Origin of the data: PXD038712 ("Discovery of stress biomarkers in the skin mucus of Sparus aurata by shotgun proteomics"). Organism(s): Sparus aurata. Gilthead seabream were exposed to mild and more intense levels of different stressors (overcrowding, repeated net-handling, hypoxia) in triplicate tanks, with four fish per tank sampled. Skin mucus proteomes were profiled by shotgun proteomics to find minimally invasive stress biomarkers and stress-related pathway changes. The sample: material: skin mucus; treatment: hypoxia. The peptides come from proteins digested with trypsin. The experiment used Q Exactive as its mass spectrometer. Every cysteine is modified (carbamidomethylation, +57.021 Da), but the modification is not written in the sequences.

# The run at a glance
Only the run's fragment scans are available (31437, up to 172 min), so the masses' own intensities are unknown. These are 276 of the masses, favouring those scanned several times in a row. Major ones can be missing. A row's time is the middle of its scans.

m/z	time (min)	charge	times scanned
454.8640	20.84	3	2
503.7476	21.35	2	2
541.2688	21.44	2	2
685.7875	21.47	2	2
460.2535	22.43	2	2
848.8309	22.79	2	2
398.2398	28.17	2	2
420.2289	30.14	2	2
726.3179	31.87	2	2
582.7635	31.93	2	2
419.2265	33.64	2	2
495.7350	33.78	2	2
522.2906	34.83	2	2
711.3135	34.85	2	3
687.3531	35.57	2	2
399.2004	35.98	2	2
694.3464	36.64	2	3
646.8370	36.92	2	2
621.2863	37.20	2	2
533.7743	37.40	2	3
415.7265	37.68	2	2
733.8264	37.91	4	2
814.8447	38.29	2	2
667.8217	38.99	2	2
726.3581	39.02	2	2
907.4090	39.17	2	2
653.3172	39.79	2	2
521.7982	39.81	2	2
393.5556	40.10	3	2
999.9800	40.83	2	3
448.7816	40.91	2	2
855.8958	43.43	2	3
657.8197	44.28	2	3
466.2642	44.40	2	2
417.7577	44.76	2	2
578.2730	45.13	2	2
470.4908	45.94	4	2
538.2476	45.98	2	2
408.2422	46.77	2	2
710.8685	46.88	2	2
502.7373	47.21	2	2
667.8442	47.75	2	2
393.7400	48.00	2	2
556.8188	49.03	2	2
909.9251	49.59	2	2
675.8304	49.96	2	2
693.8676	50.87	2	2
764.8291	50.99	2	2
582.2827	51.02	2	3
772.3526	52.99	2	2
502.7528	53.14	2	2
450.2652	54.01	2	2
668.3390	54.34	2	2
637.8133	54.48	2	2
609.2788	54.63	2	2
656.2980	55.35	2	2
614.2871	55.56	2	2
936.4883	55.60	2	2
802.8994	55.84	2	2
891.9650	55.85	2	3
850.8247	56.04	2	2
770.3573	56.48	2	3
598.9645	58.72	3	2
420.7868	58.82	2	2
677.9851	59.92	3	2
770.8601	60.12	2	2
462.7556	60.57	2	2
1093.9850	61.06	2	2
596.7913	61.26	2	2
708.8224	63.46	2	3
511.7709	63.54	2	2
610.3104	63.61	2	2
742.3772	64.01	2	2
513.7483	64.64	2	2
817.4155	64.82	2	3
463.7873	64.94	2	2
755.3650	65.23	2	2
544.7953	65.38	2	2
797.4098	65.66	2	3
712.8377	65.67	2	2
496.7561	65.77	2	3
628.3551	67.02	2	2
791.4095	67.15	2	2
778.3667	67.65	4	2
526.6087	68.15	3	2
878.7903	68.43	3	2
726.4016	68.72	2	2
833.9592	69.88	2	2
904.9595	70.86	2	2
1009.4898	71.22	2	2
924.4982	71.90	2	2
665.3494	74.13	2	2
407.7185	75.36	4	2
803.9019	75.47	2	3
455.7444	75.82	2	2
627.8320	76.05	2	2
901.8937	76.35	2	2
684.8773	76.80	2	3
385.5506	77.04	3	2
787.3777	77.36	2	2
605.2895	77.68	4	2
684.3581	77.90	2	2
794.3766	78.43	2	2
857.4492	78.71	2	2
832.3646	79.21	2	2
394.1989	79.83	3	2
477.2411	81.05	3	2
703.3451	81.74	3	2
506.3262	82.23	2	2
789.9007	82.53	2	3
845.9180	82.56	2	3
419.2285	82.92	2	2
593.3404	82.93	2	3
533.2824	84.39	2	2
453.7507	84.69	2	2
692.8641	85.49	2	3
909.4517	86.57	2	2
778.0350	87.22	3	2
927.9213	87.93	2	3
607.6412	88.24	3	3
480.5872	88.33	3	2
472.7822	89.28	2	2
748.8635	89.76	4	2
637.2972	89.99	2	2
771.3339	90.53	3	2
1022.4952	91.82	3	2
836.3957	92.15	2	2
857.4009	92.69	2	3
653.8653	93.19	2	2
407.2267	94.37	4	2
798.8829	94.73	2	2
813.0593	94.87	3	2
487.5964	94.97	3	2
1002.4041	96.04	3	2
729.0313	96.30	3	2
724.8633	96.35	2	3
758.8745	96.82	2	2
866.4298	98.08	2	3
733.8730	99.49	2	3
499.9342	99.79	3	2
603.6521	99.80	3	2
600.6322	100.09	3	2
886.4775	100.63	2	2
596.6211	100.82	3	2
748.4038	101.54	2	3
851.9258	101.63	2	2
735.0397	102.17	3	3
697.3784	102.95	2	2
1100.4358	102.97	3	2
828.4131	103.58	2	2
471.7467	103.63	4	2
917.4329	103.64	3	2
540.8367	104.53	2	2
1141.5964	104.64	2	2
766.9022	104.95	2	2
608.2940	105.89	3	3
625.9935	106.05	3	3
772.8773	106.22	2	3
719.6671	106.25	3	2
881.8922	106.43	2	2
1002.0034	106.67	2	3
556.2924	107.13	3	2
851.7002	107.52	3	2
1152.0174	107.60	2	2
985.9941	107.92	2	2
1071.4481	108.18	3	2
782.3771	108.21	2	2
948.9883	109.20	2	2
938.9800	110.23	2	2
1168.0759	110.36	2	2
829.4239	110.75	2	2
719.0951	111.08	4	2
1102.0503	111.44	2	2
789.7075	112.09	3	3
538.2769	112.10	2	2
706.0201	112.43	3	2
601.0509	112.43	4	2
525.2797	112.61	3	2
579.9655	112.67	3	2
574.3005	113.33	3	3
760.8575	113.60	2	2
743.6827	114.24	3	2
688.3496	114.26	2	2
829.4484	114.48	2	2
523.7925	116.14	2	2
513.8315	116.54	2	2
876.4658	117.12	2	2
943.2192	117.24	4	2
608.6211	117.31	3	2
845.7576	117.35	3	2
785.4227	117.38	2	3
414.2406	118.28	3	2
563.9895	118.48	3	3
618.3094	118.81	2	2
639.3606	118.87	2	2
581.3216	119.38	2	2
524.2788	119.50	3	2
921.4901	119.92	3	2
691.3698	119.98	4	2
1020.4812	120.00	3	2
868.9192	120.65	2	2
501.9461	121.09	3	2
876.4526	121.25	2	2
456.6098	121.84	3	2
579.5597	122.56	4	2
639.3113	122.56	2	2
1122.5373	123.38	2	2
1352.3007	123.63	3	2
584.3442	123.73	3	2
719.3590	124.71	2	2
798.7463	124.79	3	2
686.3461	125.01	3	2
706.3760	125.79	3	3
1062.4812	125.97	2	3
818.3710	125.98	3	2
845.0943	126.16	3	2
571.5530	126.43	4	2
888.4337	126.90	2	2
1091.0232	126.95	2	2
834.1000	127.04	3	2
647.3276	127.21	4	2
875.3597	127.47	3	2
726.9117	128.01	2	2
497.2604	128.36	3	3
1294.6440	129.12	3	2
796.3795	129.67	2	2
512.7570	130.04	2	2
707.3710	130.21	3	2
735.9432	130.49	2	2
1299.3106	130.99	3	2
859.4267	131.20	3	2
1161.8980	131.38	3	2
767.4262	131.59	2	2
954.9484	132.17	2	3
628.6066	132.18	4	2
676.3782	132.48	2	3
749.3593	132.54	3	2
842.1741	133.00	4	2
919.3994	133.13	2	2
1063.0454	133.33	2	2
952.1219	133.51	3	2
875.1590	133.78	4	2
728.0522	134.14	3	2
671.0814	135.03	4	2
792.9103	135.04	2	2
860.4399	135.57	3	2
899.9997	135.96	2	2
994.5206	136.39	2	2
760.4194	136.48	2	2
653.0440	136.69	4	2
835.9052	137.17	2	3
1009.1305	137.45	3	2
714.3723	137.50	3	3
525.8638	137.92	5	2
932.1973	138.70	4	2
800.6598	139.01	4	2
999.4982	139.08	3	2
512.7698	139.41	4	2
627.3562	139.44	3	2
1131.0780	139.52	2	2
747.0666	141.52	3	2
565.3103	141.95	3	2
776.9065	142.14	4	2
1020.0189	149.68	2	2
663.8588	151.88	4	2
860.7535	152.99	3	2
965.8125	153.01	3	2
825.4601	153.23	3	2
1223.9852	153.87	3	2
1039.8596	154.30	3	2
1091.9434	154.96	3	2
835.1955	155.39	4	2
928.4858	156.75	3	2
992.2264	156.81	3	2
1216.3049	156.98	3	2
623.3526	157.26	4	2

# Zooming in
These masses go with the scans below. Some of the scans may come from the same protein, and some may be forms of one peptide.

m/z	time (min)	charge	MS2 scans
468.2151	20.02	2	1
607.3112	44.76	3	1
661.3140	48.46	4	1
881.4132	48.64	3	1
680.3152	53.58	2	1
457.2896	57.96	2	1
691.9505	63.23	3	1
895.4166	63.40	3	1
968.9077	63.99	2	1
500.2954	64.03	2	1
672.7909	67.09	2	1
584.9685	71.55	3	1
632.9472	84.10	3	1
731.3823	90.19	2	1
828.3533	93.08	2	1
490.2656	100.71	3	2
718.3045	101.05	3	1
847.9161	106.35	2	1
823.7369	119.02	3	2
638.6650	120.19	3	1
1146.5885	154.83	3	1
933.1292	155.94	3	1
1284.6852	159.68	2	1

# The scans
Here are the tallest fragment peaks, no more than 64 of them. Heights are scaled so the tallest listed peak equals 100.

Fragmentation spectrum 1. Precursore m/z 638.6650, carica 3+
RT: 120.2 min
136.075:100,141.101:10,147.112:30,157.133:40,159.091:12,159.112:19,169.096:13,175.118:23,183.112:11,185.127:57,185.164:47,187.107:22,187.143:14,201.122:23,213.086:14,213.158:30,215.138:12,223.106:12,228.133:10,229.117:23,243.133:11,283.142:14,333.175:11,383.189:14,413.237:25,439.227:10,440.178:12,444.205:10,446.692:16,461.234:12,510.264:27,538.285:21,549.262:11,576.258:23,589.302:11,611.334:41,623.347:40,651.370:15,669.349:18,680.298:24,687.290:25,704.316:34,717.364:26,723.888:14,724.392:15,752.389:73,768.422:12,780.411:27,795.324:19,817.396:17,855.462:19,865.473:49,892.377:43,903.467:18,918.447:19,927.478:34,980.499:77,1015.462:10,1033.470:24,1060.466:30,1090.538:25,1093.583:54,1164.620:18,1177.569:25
Annotated peaks: 147.112 y1 +K, 333.175 y3 +GE, 461.234 y4 +Q, 576.258 y5 +D, 704.316 y6 +Q, 817.396 y7 +L, 918.447 y8 +T, 1033.470 y9 +D, 213.158 b2 +LV, 669.349 b7, 768.422 b8 +V, 444.205 y4-NH3, 687.290 y6-NH3, 1015.462 y9-H2O, 185.164 a2
Best candidate: LVLNGGDVLDTLQDQGEK, 0.99
From: Glutamate--cysteine ligase (GCLC, A0A671YMF6)
Probable second peptide in the scan: LALDLEIATYR (2+), giving 175.118 y1, 185.127 b2, 413.237 b4, 439.227 y3, 510.264 y4, 623.347 y5, 752.389 y6, 865.473 y7, 980.499 y8, 1093.583 y9, 1164.620 y10

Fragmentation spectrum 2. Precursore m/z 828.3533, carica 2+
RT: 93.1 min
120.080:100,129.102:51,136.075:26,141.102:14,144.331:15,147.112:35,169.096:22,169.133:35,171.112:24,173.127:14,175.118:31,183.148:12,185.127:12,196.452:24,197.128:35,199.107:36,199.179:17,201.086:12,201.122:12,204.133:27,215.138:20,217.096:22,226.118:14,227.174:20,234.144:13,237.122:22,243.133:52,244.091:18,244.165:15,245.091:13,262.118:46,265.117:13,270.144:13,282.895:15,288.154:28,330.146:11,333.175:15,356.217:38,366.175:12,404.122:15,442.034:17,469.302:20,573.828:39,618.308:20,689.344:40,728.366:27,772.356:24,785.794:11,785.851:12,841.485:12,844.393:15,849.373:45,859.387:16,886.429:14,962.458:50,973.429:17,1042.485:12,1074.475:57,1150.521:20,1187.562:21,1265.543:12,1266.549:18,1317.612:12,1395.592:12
Annotated peaks: 147.112 y1 +K, 204.133 y2 +G, 333.175 y3 +E, 618.308 y6 +GDL, 689.344 y7 +A, 849.373 y8 +C, 962.458 y9 +L, 1150.521 y11 +GM, 1265.543 y12 +D, 262.118 b2 +FN, 129.102 y1-H2O, 245.091 b2-NH3, 244.091 int. AGD, 404.122 int. CAGD, 120.080 F immonium, 1266.549 y12 iso1
Best candidate: FNEDGMLCAGDLEGK, 0.99
From: trypsin (LOC115589972, A0A671UCY9)
Probable second peptide in the scan: ELLLLTNSPDEQQR (2+), giving 175.118 y1, 243.133 b2, 356.217 b3, 469.302 b4, 772.356 y6, 859.387 y7, 973.429 y8, 1074.475 y9, 1187.562 y10

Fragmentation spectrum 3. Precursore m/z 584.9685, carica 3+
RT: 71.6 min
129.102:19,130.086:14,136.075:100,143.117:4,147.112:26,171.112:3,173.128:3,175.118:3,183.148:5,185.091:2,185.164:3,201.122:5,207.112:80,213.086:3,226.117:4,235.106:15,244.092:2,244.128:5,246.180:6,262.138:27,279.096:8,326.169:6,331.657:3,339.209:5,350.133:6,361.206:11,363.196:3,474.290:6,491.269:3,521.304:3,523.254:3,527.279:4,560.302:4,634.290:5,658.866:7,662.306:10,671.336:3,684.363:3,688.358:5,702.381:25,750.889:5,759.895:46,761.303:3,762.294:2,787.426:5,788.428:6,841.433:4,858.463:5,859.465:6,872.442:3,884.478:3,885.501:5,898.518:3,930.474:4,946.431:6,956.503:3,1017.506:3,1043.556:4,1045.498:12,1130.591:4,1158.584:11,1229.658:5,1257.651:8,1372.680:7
Annotated peaks: 147.112 y1 +K, 262.138 y2 +D, 361.206 y3 +V, 474.290 y4 +L, 885.501 y9, 521.304 y10++ +R, 658.866 y12++ +FQ, 702.381 y13++ +S, 759.895 y14++ +D, 841.433 y15++ +Y, 235.106 b2 +AY, 350.133 b3 +D, 129.102 y1-H2O, 130.086 y1-NH3, 244.128 y2-H2O, 750.889 y14-H2O++, 207.112 a2, 185.091 int. PS, 279.096 int. YD, 136.075 Y immonium
Best candidate: AYDSFQRPSAGVLVDK, 0.99
From: a variant or close relative of Mixed lineage kinase domain like pseudokinase (MLKL, A0A671U353)
Probable second peptide in the scan: MGGNYGPTIAVQNEAVK (3+), giving 246.180 y2, 560.302 y5, 688.358 y6, 787.426 y7, 858.463 y8

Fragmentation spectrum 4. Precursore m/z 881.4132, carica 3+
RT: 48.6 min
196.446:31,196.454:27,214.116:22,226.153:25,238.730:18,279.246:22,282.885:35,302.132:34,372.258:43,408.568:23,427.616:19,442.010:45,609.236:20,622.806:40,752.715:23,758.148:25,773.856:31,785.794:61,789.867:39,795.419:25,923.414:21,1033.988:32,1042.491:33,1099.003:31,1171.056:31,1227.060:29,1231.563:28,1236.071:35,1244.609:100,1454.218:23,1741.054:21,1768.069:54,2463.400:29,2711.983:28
Annotated peaks: 372.258 y3 +PKK, 1244.609 y11, 622.806 y11++, 1042.491 y19++, 1171.056 y21++ +EQ, 302.132 b3 +TAE, 1033.988 y19-NH3++, 1227.060 y22-NH3++
Best candidate: TAEEQTSEGQHSIPMEGEDITPKK, 0.60
From: peptidylprolyl isomerase (FKBP4, A0A671VQE1), if the peptide is right

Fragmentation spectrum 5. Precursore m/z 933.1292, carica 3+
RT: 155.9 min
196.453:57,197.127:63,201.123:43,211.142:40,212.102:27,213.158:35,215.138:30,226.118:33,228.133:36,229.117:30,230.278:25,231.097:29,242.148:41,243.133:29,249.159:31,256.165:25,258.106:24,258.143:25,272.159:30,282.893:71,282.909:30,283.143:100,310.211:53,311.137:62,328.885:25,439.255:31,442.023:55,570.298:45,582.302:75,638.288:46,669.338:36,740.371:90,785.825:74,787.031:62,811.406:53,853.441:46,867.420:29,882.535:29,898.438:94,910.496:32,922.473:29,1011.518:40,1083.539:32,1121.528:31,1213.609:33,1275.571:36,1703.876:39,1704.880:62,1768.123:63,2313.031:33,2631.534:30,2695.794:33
Annotated peaks: 243.133 y3++ +FYR, 582.302 y4 +P, 669.338 y5 +S, 740.371 y6 +A, 811.406 y7 +A, 898.438 y8 +S, 1011.518 y9 +L, 1213.609 y11 +MA, 867.420 b7, 1275.571 b10 +TFC, 283.143 y4-NH3++, 249.159 a2, 272.159 int. ALS, 310.211 int. PIV
Best candidate: YLYDQLATFCPIVMALSAASPFYR, 0.90
From: Glutamate--cysteine ligase (GCLC, A0A671YMF6)

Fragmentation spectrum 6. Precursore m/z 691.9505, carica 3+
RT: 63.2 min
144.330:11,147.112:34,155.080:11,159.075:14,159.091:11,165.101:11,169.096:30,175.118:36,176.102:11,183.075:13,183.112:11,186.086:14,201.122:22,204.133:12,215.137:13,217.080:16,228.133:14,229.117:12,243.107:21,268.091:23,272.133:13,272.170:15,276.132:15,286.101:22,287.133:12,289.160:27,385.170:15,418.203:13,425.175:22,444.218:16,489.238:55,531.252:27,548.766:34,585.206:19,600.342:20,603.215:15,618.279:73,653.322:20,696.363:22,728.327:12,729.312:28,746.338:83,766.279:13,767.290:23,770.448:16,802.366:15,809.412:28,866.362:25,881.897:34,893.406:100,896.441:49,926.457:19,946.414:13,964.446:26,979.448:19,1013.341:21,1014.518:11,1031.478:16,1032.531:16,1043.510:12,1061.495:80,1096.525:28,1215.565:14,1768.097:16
Annotated peaks: 175.118 y1 +R, 289.160 y2 +N, 418.203 y3 +E, 489.238 y4 +A, 618.279 y5 +E, 746.338 y6 +Q, 893.406 y7 +F, 964.446 y8 +A, 1061.495 y9 +P, 531.252 y9++, 603.215 b6, 766.279 b7 +Y, 1013.341 b9 +SC, 272.133 y2-NH3, 728.327 y6-H2O, 729.312 y6-NH3, 183.075 b2-H2O, 425.175 b5-H2O, 585.206 b6-H2O, 169.096 int. PA, 186.086 int. GQ, 243.107 int. GGQ, 276.132 int. FQ, 444.218 int. PAFQ
Best candidate: EAGGQCYSCPAFQEAENR, 0.99
From: Uncharacterized LOC115588455 (LOC115588455, A0A671TVD5)

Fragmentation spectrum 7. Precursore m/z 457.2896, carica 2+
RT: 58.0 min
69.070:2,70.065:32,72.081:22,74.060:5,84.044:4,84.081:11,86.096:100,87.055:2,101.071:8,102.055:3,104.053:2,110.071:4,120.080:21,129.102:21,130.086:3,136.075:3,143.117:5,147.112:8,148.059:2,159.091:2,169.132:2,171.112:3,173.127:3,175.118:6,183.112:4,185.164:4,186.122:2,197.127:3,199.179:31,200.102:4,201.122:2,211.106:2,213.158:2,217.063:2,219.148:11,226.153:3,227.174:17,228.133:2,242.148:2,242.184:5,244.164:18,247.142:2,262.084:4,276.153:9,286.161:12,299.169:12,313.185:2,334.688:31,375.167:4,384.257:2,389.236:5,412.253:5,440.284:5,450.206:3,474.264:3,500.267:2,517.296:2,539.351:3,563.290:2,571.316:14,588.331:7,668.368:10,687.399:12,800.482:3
Annotated peaks: 148.059 y1 +E, 276.153 y2 +K, 389.236 y3 +L, 517.296 y4 +Q, 588.331 y5 +A, 687.399 y6 +V, 800.482 y7 +L, 227.174 b2 +IL, 500.267 y4-NH3, 199.179 a2, 143.117 int. VA-CO, 171.112 int. VA, 185.164 int. LV-CO, 200.102 int. AQ, 213.158 int. LV, 242.148 int. QL, 242.184 int. LK, 299.169 int. VAQ, 313.185 int. AQL, 412.253 int. LVAQ, 72.081 V immonium, 84.044 E-H2O immonium, 84.081 K-NH3 immonium, 86.096 L/I immonium, 101.071 Q immonium, 102.055 E immonium
Best candidate: ILVAQLKE, 0.99
From: Mixed lineage kinase domain like pseudokinase (MLKL, A0A671U353)

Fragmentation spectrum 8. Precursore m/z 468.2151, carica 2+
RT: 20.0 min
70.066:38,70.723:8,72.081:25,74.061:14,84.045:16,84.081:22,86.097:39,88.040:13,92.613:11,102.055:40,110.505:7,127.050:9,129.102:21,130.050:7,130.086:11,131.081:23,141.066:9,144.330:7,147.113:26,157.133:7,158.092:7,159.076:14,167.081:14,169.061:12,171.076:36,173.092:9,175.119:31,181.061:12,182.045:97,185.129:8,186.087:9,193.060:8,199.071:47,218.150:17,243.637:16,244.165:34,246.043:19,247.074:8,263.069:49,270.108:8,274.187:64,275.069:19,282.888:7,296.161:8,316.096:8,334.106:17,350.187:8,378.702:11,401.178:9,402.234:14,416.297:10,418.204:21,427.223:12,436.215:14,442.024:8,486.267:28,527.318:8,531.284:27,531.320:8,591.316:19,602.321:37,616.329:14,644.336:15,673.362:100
Annotated peaks: 175.119 y1 +R, 418.204 y3 +NE, 531.284 y4 +I, 602.321 y5 +A, 673.362 y6 +A, 263.069 b2 +DM[Oxidation], 334.106 b3 +A, 158.092 y1-NH3, 401.178 y3-NH3, 199.071 b2-CH4SO, 270.108 b3-CH4SO, 316.096 b3-H2O, 88.040 a1, 436.215 prec-CH4SO++, 84.045 E-H2O immonium, 86.097 L/I immonium, 102.055 E immonium
Best candidate: DM[Oxidation]AAINER, 0.99
From: Zinc finger CCHC domain-containing protein 8 (ZCCHC8, A0A671VNI8)

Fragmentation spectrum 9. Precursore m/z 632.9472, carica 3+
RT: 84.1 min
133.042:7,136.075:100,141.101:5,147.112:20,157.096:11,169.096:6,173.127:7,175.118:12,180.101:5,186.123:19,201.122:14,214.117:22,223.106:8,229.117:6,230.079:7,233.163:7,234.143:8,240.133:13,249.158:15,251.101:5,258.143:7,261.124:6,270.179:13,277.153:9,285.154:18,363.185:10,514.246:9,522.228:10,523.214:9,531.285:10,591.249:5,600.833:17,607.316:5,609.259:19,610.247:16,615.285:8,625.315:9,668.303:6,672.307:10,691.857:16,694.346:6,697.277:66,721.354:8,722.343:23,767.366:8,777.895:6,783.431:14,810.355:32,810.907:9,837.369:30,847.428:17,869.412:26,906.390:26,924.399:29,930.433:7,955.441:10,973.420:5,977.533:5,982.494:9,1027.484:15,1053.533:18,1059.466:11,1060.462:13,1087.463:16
Annotated peaks: 147.112 y1 +K, 363.185 y3 +SE, 523.214 y4 +C, 610.247 y5 +S, 697.277 y6 +S, 810.355 y7 +L, 973.420 y8 +Y, 1060.462 y9 +S, 522.228 b4, 609.259 b5 +S, 722.343 b6 +I, 837.369 b7 +D, 924.399 b8 +S, 1087.463 b9 +Y, 258.143 y2-H2O, 591.249 b5-H2O, 906.390 b8-H2O, 694.346 a6, 1059.466 a9, 173.127 int. SI-CO, 201.122 int. SI, 223.106 int. SY-CO, 229.117 int. ID, 249.158 int. YL-CO, 251.101 int. SY, 277.153 int. YL, 133.042 C(cam) immonium, 136.075 Y immonium
Best candidate: SRYDSIDSYLSSCSEK, 0.99
From: Glutamate--cysteine ligase (GCLC, A0A671YMF6)

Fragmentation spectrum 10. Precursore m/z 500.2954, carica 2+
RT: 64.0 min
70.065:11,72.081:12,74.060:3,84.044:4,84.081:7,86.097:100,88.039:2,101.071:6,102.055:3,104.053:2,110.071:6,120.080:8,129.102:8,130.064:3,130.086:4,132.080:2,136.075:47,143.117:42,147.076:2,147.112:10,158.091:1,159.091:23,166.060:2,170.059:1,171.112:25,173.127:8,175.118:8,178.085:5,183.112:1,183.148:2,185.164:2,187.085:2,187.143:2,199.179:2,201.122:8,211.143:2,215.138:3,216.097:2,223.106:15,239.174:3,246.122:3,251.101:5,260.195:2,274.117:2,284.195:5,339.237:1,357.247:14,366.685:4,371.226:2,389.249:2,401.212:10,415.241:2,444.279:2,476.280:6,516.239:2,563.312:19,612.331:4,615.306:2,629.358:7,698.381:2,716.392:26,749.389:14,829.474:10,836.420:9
Annotated peaks: 147.112 y1 +K, 260.195 y2 +L, 357.247 y3 +P, 444.279 y4 +S, 629.358 y6 +QG, 716.392 y7 +S, 829.474 y8 +L, 415.241 y8++, 171.112 b2 +GL, 284.195 b3 +L, 371.226 b4 +S, 129.102 y1-H2O, 130.086 y1-NH3, 339.237 y3-H2O, 612.331 y6-NH3, 698.381 y7-H2O, 143.117 a2, 173.127 int. LS-CO, 183.112 int. LS-H2O, 183.148 int. PL-CO, 201.122 int. LS, 211.143 int. PL, 216.097 int. SQ, 70.065 P immonium, 84.044 Q-NH3 immonium, 84.081 K-NH3 immonium, 86.097 L/I immonium, 101.071 Q immonium
Best candidate: GLLSQGSPLK, 0.99
From: Glutamate--cysteine ligase (GCLC, A0A671YMF6)
Probable second peptide in the scan: YSWSSTLR (2+), giving 175.118 y1, 251.101 b2, 389.249 y3, 476.280 y4, 563.312 y5, 749.389 y6, 836.420 y7

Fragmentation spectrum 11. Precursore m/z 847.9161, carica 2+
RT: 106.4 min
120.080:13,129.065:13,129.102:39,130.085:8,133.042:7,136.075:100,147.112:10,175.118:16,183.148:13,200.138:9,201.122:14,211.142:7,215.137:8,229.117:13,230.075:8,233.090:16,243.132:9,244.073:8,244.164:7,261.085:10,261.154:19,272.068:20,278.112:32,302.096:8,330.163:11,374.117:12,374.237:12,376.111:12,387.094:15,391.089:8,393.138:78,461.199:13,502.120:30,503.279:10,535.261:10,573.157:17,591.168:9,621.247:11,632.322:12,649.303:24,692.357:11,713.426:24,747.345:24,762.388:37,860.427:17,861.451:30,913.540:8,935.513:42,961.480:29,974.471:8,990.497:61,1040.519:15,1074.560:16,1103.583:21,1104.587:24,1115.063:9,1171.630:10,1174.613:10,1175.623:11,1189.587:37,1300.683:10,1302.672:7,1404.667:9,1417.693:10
Annotated peaks: 147.112 y1 +K, 261.154 y2 +N, 374.237 y3 +I, 503.279 y4 +E, 632.322 y5 +E, 747.345 y6 +D, 860.427 y7 +I, 961.480 y8 +T, 1074.560 y9 +L, 1189.587 y10 +D, 1302.672 y11 +I, 1417.693 y12 +D, 278.112 b2 +YN, 393.138 b3 +D, 621.247 b5 +ID, 129.102 y1-H2O, 130.085 y1-NH3, 261.085 b2-NH3, 376.111 b3-NH3, 330.163 int. DLT, 374.117 int. DEE, 136.075 Y immonium
Best candidate: YNDIDLTIDEEINK, 0.90
From: Glutamate--cysteine ligase (GCLC, A0A671YMF6)
Probable second peptide in the scan: ECDDAIEVLNSCIR (2+), giving 175.118 y1, 535.261 y4, 591.168 b5, 649.303 y5, 762.388 y6, 861.451 y7, 990.497 y8, 1103.583 y9, 1174.613 y10, 1404.667 y12

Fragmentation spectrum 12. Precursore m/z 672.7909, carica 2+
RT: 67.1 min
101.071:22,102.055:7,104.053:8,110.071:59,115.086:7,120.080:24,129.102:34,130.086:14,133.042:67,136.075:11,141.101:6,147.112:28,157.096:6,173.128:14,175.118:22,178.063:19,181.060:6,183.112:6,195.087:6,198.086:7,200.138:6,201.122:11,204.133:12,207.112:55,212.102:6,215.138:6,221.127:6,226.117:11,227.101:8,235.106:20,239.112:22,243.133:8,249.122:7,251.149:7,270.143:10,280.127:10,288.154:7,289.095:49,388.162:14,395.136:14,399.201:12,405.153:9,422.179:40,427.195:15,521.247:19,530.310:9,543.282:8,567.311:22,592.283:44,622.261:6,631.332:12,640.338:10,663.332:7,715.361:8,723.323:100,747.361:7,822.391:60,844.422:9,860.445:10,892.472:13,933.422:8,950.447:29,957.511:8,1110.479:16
Annotated peaks: 175.118 y1 +R, 422.179 y3 +SC, 521.247 y4 +V, 592.283 y5 +A, 723.323 y6 +M, 822.391 y7 +V, 950.447 y8 +Q, 1110.479 y9 +C, 235.106 b2 +SF, 395.136 b3 +C, 622.261 b5 +QV, 405.153 y3-NH3, 933.422 y8-NH3, 207.112 a2, 289.095 int. CQ, 388.162 int. CQV, 101.071 Q immonium, 104.053 M immonium, 120.080 F immonium, 133.042 C(cam) immonium
Best candidate: SFCQVMAVSCR, 0.90
From: trypsin (LOC115589972, A0A671UCY9)

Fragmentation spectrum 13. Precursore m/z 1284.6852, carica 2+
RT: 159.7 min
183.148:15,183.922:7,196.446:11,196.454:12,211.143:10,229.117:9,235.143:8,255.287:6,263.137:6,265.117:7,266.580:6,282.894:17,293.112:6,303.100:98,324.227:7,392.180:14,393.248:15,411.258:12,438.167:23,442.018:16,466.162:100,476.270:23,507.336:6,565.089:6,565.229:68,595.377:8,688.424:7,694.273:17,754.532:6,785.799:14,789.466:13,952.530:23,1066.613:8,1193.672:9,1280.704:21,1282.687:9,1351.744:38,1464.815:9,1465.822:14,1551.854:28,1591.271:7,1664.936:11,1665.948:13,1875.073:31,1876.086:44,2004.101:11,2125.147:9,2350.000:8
Annotated peaks: 476.270 y4, 688.424 y6 +LV, 789.466 y7 +T, 952.530 y8 +Y, 1193.672 y10 +QI, 1280.704 y11 +S, 1351.744 y12 +A, 1464.815 y13 +I, 1551.854 y14 +S, 1664.936 y15 +L, 1875.073 y17 +PI, 2004.101 y18 +E, 303.100 b2 +[Acetyl]-ME, 466.162 b3 +Y, 565.229 b4 +V, 694.273 b5 +E, 438.167 a3, 183.148 int. PI-CO, 211.143 int. PI, 229.117 int. VE, 235.143 int. YV-CO, 263.137 int. YV, 265.117 int. YT, 293.112 int. EY, 324.227 int. PIL, 392.180 int. EYV, 411.258 int. PILS, 595.377 int. PILSIA, 1465.822 y13 iso1, 1665.948 y15 iso1, 1876.086 y17 iso1
Best candidate: [Acetyl]-MEYVEPILSIASQIYTLVETVK, 0.99
From: Mixed lineage kinase domain like pseudokinase (MLKL, A0A671U353)

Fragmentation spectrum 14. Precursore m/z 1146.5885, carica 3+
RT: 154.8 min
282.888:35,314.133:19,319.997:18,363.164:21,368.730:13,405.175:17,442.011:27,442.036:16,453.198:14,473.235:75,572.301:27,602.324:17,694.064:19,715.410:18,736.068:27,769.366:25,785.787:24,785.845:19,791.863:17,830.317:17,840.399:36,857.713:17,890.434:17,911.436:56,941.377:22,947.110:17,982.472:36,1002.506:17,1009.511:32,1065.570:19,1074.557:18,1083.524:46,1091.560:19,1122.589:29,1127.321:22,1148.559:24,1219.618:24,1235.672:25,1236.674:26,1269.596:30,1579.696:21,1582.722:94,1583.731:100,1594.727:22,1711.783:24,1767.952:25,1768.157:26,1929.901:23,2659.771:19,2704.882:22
Annotated peaks: 769.366 y6, 840.399 y7 +A, 911.436 y8 +A, 982.472 y9 +A, 1083.524 y10 +T, 1269.596 y11 +W, 1582.722 y14 +PES, 791.863 y14++, 1235.672 b11, 314.133 int. PES, 363.164 int. YQA, 1236.674 b11 iso1, 1583.731 y14 iso1
Best candidate: IIPALANWEQVLYLTEPESWTAAAMYQATR picked at isotope +1, 0.85
From: Bystin-like (BYSL, A0A671TME9)

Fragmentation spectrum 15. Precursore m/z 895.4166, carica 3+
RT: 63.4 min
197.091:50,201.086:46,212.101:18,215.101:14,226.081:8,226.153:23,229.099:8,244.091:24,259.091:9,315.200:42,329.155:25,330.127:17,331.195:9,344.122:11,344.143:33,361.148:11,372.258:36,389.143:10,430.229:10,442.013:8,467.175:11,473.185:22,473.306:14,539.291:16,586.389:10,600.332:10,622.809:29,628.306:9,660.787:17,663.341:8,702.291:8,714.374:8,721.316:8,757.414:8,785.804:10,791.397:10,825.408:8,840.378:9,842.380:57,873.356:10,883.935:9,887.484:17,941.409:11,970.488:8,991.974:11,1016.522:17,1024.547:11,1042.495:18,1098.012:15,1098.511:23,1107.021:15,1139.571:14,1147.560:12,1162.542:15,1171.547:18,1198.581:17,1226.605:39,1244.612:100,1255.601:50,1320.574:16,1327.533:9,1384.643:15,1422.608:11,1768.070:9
Annotated peaks: 372.258 y3 +PKK, 473.306 y4 +T, 586.389 y5 +I, 887.484 y8 +GED, 1016.522 y9 +E, 1147.560 y10 +M, 1244.612 y11 +P, 622.809 y11++, 791.397 y14++ +HSI, 883.935 y16++ +GQ, 991.974 y18++ +SE, 1042.495 y19++ +T, 215.101 b2 +[Acetyl]-TA, 344.143 b3 +E, 473.185 b4 +E, 702.291 b6 +QT, 1327.533 b12, 1226.605 y11-H2O, 1098.012 y20-NH3++, 1162.542 y21-NH3++, 197.091 b2-H2O, 1422.608 b13-H2O, 201.086 int. AE, 226.153 int. PK, 229.099 int. PM, 259.091 int. EE, 330.127 int. AEE, 1098.511 y20-NH3++ iso1
Best candidate: [Acetyl]-TAEEQTSEGQHSIPMEGEDITPKK, 0.99
From: peptidylprolyl isomerase (FKBP4, A0A671VQE1)

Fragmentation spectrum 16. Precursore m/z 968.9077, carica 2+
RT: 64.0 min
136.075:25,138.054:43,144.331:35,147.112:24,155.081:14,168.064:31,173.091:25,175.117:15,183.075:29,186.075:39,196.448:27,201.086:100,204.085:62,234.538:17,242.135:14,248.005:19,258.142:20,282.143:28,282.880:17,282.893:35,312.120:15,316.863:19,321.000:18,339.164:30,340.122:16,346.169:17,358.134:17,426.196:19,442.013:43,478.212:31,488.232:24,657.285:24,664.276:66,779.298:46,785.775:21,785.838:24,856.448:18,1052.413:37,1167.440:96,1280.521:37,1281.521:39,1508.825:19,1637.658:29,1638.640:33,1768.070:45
Annotated peaks: 147.112 y1 +K, 478.212 y4 +DES, 664.276 y6 +GE, 779.298 y7 +D, 1052.413 y9 +CL, 1167.440 y10 +D, 1280.521 y11 +I, 1637.658 y15, 201.086 b2 +EA, 657.285 b7, 183.075 b2-H2O, 282.143 b3-H2O, 339.164 b4-H2O, 173.091 a2, 358.134 int. GDGQ, 1281.521 y11 iso1
Best candidate: EAVGDGQIDCLDGEDESK, 0.99
From: a variant or close relative of trypsin (LOC115589972, A0A671UCY9)

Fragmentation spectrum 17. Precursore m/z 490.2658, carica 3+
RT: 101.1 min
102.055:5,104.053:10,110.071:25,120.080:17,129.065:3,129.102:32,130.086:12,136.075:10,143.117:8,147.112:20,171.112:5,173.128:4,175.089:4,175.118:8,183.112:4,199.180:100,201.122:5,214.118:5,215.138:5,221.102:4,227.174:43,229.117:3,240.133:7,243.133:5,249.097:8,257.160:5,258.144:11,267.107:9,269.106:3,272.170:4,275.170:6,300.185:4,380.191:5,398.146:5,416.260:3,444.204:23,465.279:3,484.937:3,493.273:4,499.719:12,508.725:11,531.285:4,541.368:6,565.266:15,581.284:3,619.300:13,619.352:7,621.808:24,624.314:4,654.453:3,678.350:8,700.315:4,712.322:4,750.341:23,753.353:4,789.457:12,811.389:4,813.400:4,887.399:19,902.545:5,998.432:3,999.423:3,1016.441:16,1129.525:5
Annotated peaks: 147.112 y1 +K, 275.170 y2 +Q, 619.300 y5 +ESQ, 750.341 y6 +M, 887.399 y7 +H, 444.204 y7++, 1016.441 y8 +E, 508.725 y8++, 1129.525 y9 +I, 565.266 y9++, 621.808 y10++ +L, 678.350 y11++ +L, 227.174 b2 +IL, 129.102 y1-H2O, 130.086 y1-NH3, 257.160 y2-H2O, 258.144 y2-NH3, 998.432 y8-H2O, 999.423 y8-NH3, 499.719 y8-H2O++, 199.180 a2, 215.138 int. IE-CO, 243.133 int. IE, 249.097 int. EH-H2O, 267.107 int. EH, 269.106 int. HM, 380.191 int. IEH, 398.146 int. EHM, 493.273 int. LIEH, 102.055 E immonium, 104.053 M immonium, 110.071 H immonium
Best candidate: ILLIEHMESQQK, 0.99
From: Mixed lineage kinase domain like pseudokinase (MLKL, A0A671U353)

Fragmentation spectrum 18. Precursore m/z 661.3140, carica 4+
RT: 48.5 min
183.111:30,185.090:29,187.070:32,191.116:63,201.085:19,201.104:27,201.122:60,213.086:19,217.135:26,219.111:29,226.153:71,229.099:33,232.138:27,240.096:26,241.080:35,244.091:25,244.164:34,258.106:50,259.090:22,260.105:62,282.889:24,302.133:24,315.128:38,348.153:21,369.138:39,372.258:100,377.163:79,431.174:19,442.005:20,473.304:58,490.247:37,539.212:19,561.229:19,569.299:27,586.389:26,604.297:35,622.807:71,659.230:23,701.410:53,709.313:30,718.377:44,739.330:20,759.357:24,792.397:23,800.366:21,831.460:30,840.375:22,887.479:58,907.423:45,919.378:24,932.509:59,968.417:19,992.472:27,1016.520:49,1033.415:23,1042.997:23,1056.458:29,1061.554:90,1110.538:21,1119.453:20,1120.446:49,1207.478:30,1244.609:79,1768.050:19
Relative to scan 15, this peptide measures about 42.00 Da lighter. The peaks in common include that scan's y3, y4, y5, y8, y9, y11 and y11++. Shifted by that mass: scan 15's b4 to 431.174.
Annotated peaks: 372.258 y3 +PKK, 473.304 y4 +T, 586.389 y5 +I, 701.410 y6 +D, 887.479 y8 +GE, 1016.520 y9 +E, 1244.609 y11 +PM, 622.807 y11++, 302.133 b3 +TAE, 431.174 b4 +E, 739.330 b14-H2O++, 315.128 int. EGQ, 659.230 int. PMEGED
Best candidate: TAEEQTSEGQHSIPMEGEDITPKK, 0.90
From: peptidylprolyl isomerase (FKBP4, A0A671VQE1)

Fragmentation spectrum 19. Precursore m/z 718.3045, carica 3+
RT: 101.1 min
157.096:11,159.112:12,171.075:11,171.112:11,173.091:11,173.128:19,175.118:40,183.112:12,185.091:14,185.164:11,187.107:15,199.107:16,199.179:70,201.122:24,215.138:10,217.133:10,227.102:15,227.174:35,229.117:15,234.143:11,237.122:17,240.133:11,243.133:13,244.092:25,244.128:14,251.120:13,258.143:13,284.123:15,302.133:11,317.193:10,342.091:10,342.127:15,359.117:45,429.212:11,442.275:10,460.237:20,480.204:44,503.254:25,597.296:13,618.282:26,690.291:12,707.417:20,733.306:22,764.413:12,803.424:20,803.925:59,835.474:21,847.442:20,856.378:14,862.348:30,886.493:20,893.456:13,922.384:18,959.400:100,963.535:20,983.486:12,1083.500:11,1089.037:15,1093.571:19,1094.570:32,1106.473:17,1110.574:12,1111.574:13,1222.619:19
Annotated peaks: 175.118 y1 +R, 317.193 y3 +AA, 503.254 y5 +GE, 618.282 y6 +D, 733.306 y7 +D, 862.348 y8 +E, 959.400 y9 +P, 480.204 y9++, 1106.473 y10 +F, 690.291 b6, 429.212 y4-NH3, 342.127 int. PED
Best candidate: CTPSPFVEEFPEDDGEAAR, 0.90
From: Glutamate--cysteine ligase (GCLC, A0A671YMF6)

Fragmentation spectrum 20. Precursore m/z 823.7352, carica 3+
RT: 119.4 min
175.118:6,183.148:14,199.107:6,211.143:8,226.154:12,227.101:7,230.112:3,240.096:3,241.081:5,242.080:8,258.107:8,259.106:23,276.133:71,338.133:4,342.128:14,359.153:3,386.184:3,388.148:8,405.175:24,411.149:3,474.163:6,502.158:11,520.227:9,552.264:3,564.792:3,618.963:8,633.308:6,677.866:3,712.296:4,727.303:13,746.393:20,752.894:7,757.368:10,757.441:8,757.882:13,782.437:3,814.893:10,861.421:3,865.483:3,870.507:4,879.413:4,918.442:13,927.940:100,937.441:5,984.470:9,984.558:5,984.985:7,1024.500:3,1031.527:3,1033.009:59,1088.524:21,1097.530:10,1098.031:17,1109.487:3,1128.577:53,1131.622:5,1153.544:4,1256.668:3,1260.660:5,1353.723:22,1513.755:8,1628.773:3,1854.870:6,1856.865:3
Annotated peaks: 175.118 y1 +R, 520.227 y4 +NAC, 633.308 y5 +I, 746.393 y6 +L, 861.421 y7 +D, 918.442 y8 +G, 1031.527 y9 +L, 1128.577 y10 +P, 564.792 y10++, 1256.668 y11 +K, 1353.723 y12 +P, 1513.755 y13 +C, 1628.773 y14 +D, 814.893 y14++, 879.413 y15++ +E, 1854.870 y16 +P, 927.940 y16++, 1033.009 y18++ +PL, 1097.530 y19++ +E, 276.133 b2 +FQ, 405.175 b3 +E, 1024.500 y18-NH3++, 1088.524 y19-H2O++, 259.106 b2-NH3, 388.148 b3-NH3, 183.148 int. PL-CO, 199.107 int. EP-CO, 211.143 int. PL, 226.154 int. PK, 227.101 int. EP, 230.112 int. QE-CO, 240.096 int. QE-H2O, 258.107 int. QE, 342.128 int. PED, 386.184 int. CPK, 502.158 int. PEDC, 552.264 int. PLPED, 712.296 int. PLPEDC, 727.303 int. PEDCPK, 1098.031 y19++ iso1
Best candidate: FQEPLPEDCPKPLGDLINACR, 0.99
From: Mixed lineage kinase domain like pseudokinase (MLKL, A0A671U353)

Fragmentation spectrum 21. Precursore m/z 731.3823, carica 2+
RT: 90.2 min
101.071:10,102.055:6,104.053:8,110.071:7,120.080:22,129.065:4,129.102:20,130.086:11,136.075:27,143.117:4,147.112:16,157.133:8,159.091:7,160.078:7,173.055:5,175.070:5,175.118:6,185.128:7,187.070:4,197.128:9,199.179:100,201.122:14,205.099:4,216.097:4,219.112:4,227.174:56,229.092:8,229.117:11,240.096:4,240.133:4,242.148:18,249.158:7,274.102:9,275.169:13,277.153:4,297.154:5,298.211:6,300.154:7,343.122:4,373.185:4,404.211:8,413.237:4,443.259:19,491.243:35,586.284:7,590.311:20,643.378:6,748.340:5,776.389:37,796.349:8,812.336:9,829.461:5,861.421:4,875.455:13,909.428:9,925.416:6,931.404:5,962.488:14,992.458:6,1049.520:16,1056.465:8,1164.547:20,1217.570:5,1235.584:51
Annotated peaks: 147.112 y1 +K, 275.169 y3 +GA, 404.211 y4 +E, 491.243 y5 +S, 590.311 y6 +V, 776.389 y7 +W, 875.455 y8 +V, 962.488 y9 +S, 1049.520 y10 +S, 1164.547 y11 +D, 1235.584 y12 +A, 227.174 b2 +LL, 298.211 b3 +A, 413.237 b4 +D, 129.102 y1-H2O, 130.086 y1-NH3, 201.122 y2-NH3, 1217.570 y12-H2O, 199.179 a2, 101.071 int. GA-CO, 129.065 int. GA, 157.133 int. LA-CO, 175.070 int. SS, 185.128 int. LA, 187.070 int. AD, 274.102 int. ADS, 300.154 int. LAD, 373.185 int. SVW, 102.055 E immonium, 159.091 W immonium
Best candidate: LLADSSVWVSEGAK, 0.99
From: Uncharacterized LOC115588455 (LOC115588455, A0A671TVD5)

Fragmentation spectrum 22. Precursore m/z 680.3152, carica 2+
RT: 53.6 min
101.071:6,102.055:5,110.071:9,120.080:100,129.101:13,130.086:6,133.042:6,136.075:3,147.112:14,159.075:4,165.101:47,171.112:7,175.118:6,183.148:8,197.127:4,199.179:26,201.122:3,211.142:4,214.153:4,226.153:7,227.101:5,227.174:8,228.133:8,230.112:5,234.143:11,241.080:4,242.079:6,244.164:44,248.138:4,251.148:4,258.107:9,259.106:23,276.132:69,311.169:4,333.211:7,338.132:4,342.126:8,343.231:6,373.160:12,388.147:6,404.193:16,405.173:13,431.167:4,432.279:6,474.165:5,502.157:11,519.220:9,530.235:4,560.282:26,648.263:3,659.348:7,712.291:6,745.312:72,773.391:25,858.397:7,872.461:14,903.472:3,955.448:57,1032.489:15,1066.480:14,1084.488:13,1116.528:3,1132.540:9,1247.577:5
Compared with scan 20, the neutral mass is about 1109.57 Da lighter. Shared peaks include scan 20's b2 and b3. Shifted by that mass, divided by the ion's charge: scan 20's y13 to 404.193 (y3 here), y16 to 745.312 (y6 here), y16++ to 373.160 (y6++ here).
Annotated peaks: 147.112 y1 +K, 244.164 y2 +P, 404.193 y3 +C, 519.220 y4 +D, 648.263 y5 +E, 745.312 y6 +P, 373.160 y6++, 858.397 y7 +L, 955.448 y8 +P, 1084.488 y9 +E, 276.132 b2 +FQ, 405.173 b3 +E, 129.101 y1-H2O, 130.086 y1-NH3, 226.153 y2-H2O, 1066.480 y9-H2O, 259.106 b2-NH3, 388.147 b3-NH3, 248.138 a2, 183.148 int. PL-CO, 211.142 int. PL, 227.101 int. EP, 230.112 int. QE-CO, 258.107 int. QE, 342.126 int. PED, 502.157 int. PEDC, 712.291 int. PLPEDC, 101.071 Q immonium, 102.055 E immonium, 120.080 F immonium, 133.042 C(cam) immonium
Best candidate: FQEPLPEDCPK, 0.99
From: Mixed lineage kinase domain like pseudokinase (MLKL, A0A671U353)
Probable second peptide in the scan: LGGTCVNVGCVPK (2+), giving 171.112 b2, 228.133 b3, 343.231 y3, 560.282 y5, 659.348 y6, 773.391 y7, 872.461 y8, 1032.489 y9, 1247.577 y12

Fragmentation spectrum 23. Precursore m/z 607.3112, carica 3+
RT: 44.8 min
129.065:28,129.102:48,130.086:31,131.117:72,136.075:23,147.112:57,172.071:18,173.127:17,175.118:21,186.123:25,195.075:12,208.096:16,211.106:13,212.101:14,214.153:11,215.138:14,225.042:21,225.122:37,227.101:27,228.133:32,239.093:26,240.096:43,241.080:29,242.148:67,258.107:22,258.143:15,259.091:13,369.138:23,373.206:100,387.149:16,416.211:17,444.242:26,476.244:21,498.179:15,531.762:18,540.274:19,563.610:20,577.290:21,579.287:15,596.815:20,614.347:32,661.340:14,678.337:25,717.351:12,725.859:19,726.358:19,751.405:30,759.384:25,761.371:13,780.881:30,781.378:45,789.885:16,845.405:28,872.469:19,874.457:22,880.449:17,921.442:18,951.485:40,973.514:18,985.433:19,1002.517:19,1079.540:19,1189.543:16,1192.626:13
Annotated peaks: 147.112 y1 +K, 373.206 y3 +PE, 444.242 y4 +A, 614.347 y6 +GL, 751.405 y7 +H, 880.449 y8 +E, 951.485 y9 +A, 476.244 y9++, 1079.540 y10 +Q, 540.274 y10++, 1192.626 y11 +L, 596.815 y11++, 661.340 y12++ +E, 725.859 y13++ +E, 789.885 y14++ +Q, 242.148 b2 +IQ, 129.102 y1-H2O, 130.086 y1-NH3, 258.143 y2-H2O, 531.762 y10-NH3++, 717.351 y13-NH3++, 780.881 y14-H2O++, 781.378 y14-NH3++, 845.405 y15-NH3++, 225.122 b2-NH3, 1189.543 b10-NH3, 214.153 a2, 227.101 int. PE, 240.096 int. QE-H2O, 241.080 int. EE-H2O, 258.107 int. QE, 259.091 int. EE, 369.138 int. QEE-H2O, 387.149 int. QEE, 726.358 y13++ iso1
Best candidate: IQQEELQAEHGLAPEK, 0.99
From: Bystin-like (BYSL, A0A671TME9)

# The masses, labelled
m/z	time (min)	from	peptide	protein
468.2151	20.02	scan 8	DM[Oxidation]AAINER	ZCCHC8
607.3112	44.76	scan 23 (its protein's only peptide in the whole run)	IQQEELQAEHGLAPEK	BYSL (rests on one peptide)
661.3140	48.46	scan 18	TAEEQTSEGQHSIPMEGEDITPKK	FKBP4
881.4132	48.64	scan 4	TAEEQTSEGQHSIPMEGEDITPKK (uncertain)	FKBP4, if the peptide is right
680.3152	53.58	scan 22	FQEPLPEDCPK	MLKL
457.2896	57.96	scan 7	ILVAQLKE	MLKL
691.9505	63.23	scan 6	EAGGQCYSCPAFQEAENR	Uncharacterized LOC115588455 (A0A671TVD5)
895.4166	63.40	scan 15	[Acetyl]-TAEEQTSEGQHSIPMEGEDITPKK	FKBP4
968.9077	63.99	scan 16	EAVGDGQIDCLDGEDESK	a variant or close relative of trypsin (A0A671UCY9)
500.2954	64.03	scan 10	GLLSQGSPLK	GCLC
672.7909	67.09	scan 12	SFCQVMAVSCR	trypsin (A0A671UCY9)
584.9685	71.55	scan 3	AYDSFQRPSAGVLVDK	a variant or close relative of MLKL
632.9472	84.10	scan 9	SRYDSIDSYLSSCSEK	GCLC
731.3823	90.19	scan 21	LLADSSVWVSEGAK	Uncharacterized LOC115588455 (A0A671TVD5)
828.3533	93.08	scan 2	FNEDGMLCAGDLEGK	trypsin (A0A671UCY9)
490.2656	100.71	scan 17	ILLIEHMESQQK	MLKL
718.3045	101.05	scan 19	CTPSPFVEEFPEDDGEAAR	GCLC
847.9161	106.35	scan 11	YNDIDLTIDEEINK	GCLC
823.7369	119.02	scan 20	FQEPLPEDCPKPLGDLINACR	MLKL
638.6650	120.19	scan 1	LVLNGGDVLDTLQDQGEK	GCLC
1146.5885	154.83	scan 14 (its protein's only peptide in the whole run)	IIPALANWEQVLYLTEPESWTAAAMYQATR picked at isotope +1	BYSL (rests on one peptide)
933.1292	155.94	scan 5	YLYDQLATFCPIVMALSAASPFYR	GCLC
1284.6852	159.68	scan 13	[Acetyl]-MEYVEPILSIASQIYTLVETVK	MLKL

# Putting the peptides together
- Scans 1, 5, 9, 10, 11 and 19: 6 peptides of Glutamate--cysteine ligase (GCLC, A0A671YMF6). These scans cover residues 2-11, 67-84, 212-230, 265-288 and 328-357 of its 624 residues.
- Scans 2, 12 and 16: 3 peptides of trypsin (LOC115589972, A0A671UCY9) or of its close relatives.
- Scans 3, 7, 13, 17, 20 and 22: 6 peptides of Mixed lineage kinase domain like pseudokinase (MLKL, A0A671U353) or of its close relatives.
- Scans 6 and 21: 2 peptides of Uncharacterized LOC115588455 (LOC115588455, A0A671TVD5). These scans cover residues 588-605 and 708-721 of its 977 residues.
- Scans 14 and 23: 2 peptides of Bystin-like (BYSL, A0A671TME9). These scans cover residues 65-80 and 203-232 of its 437 residues.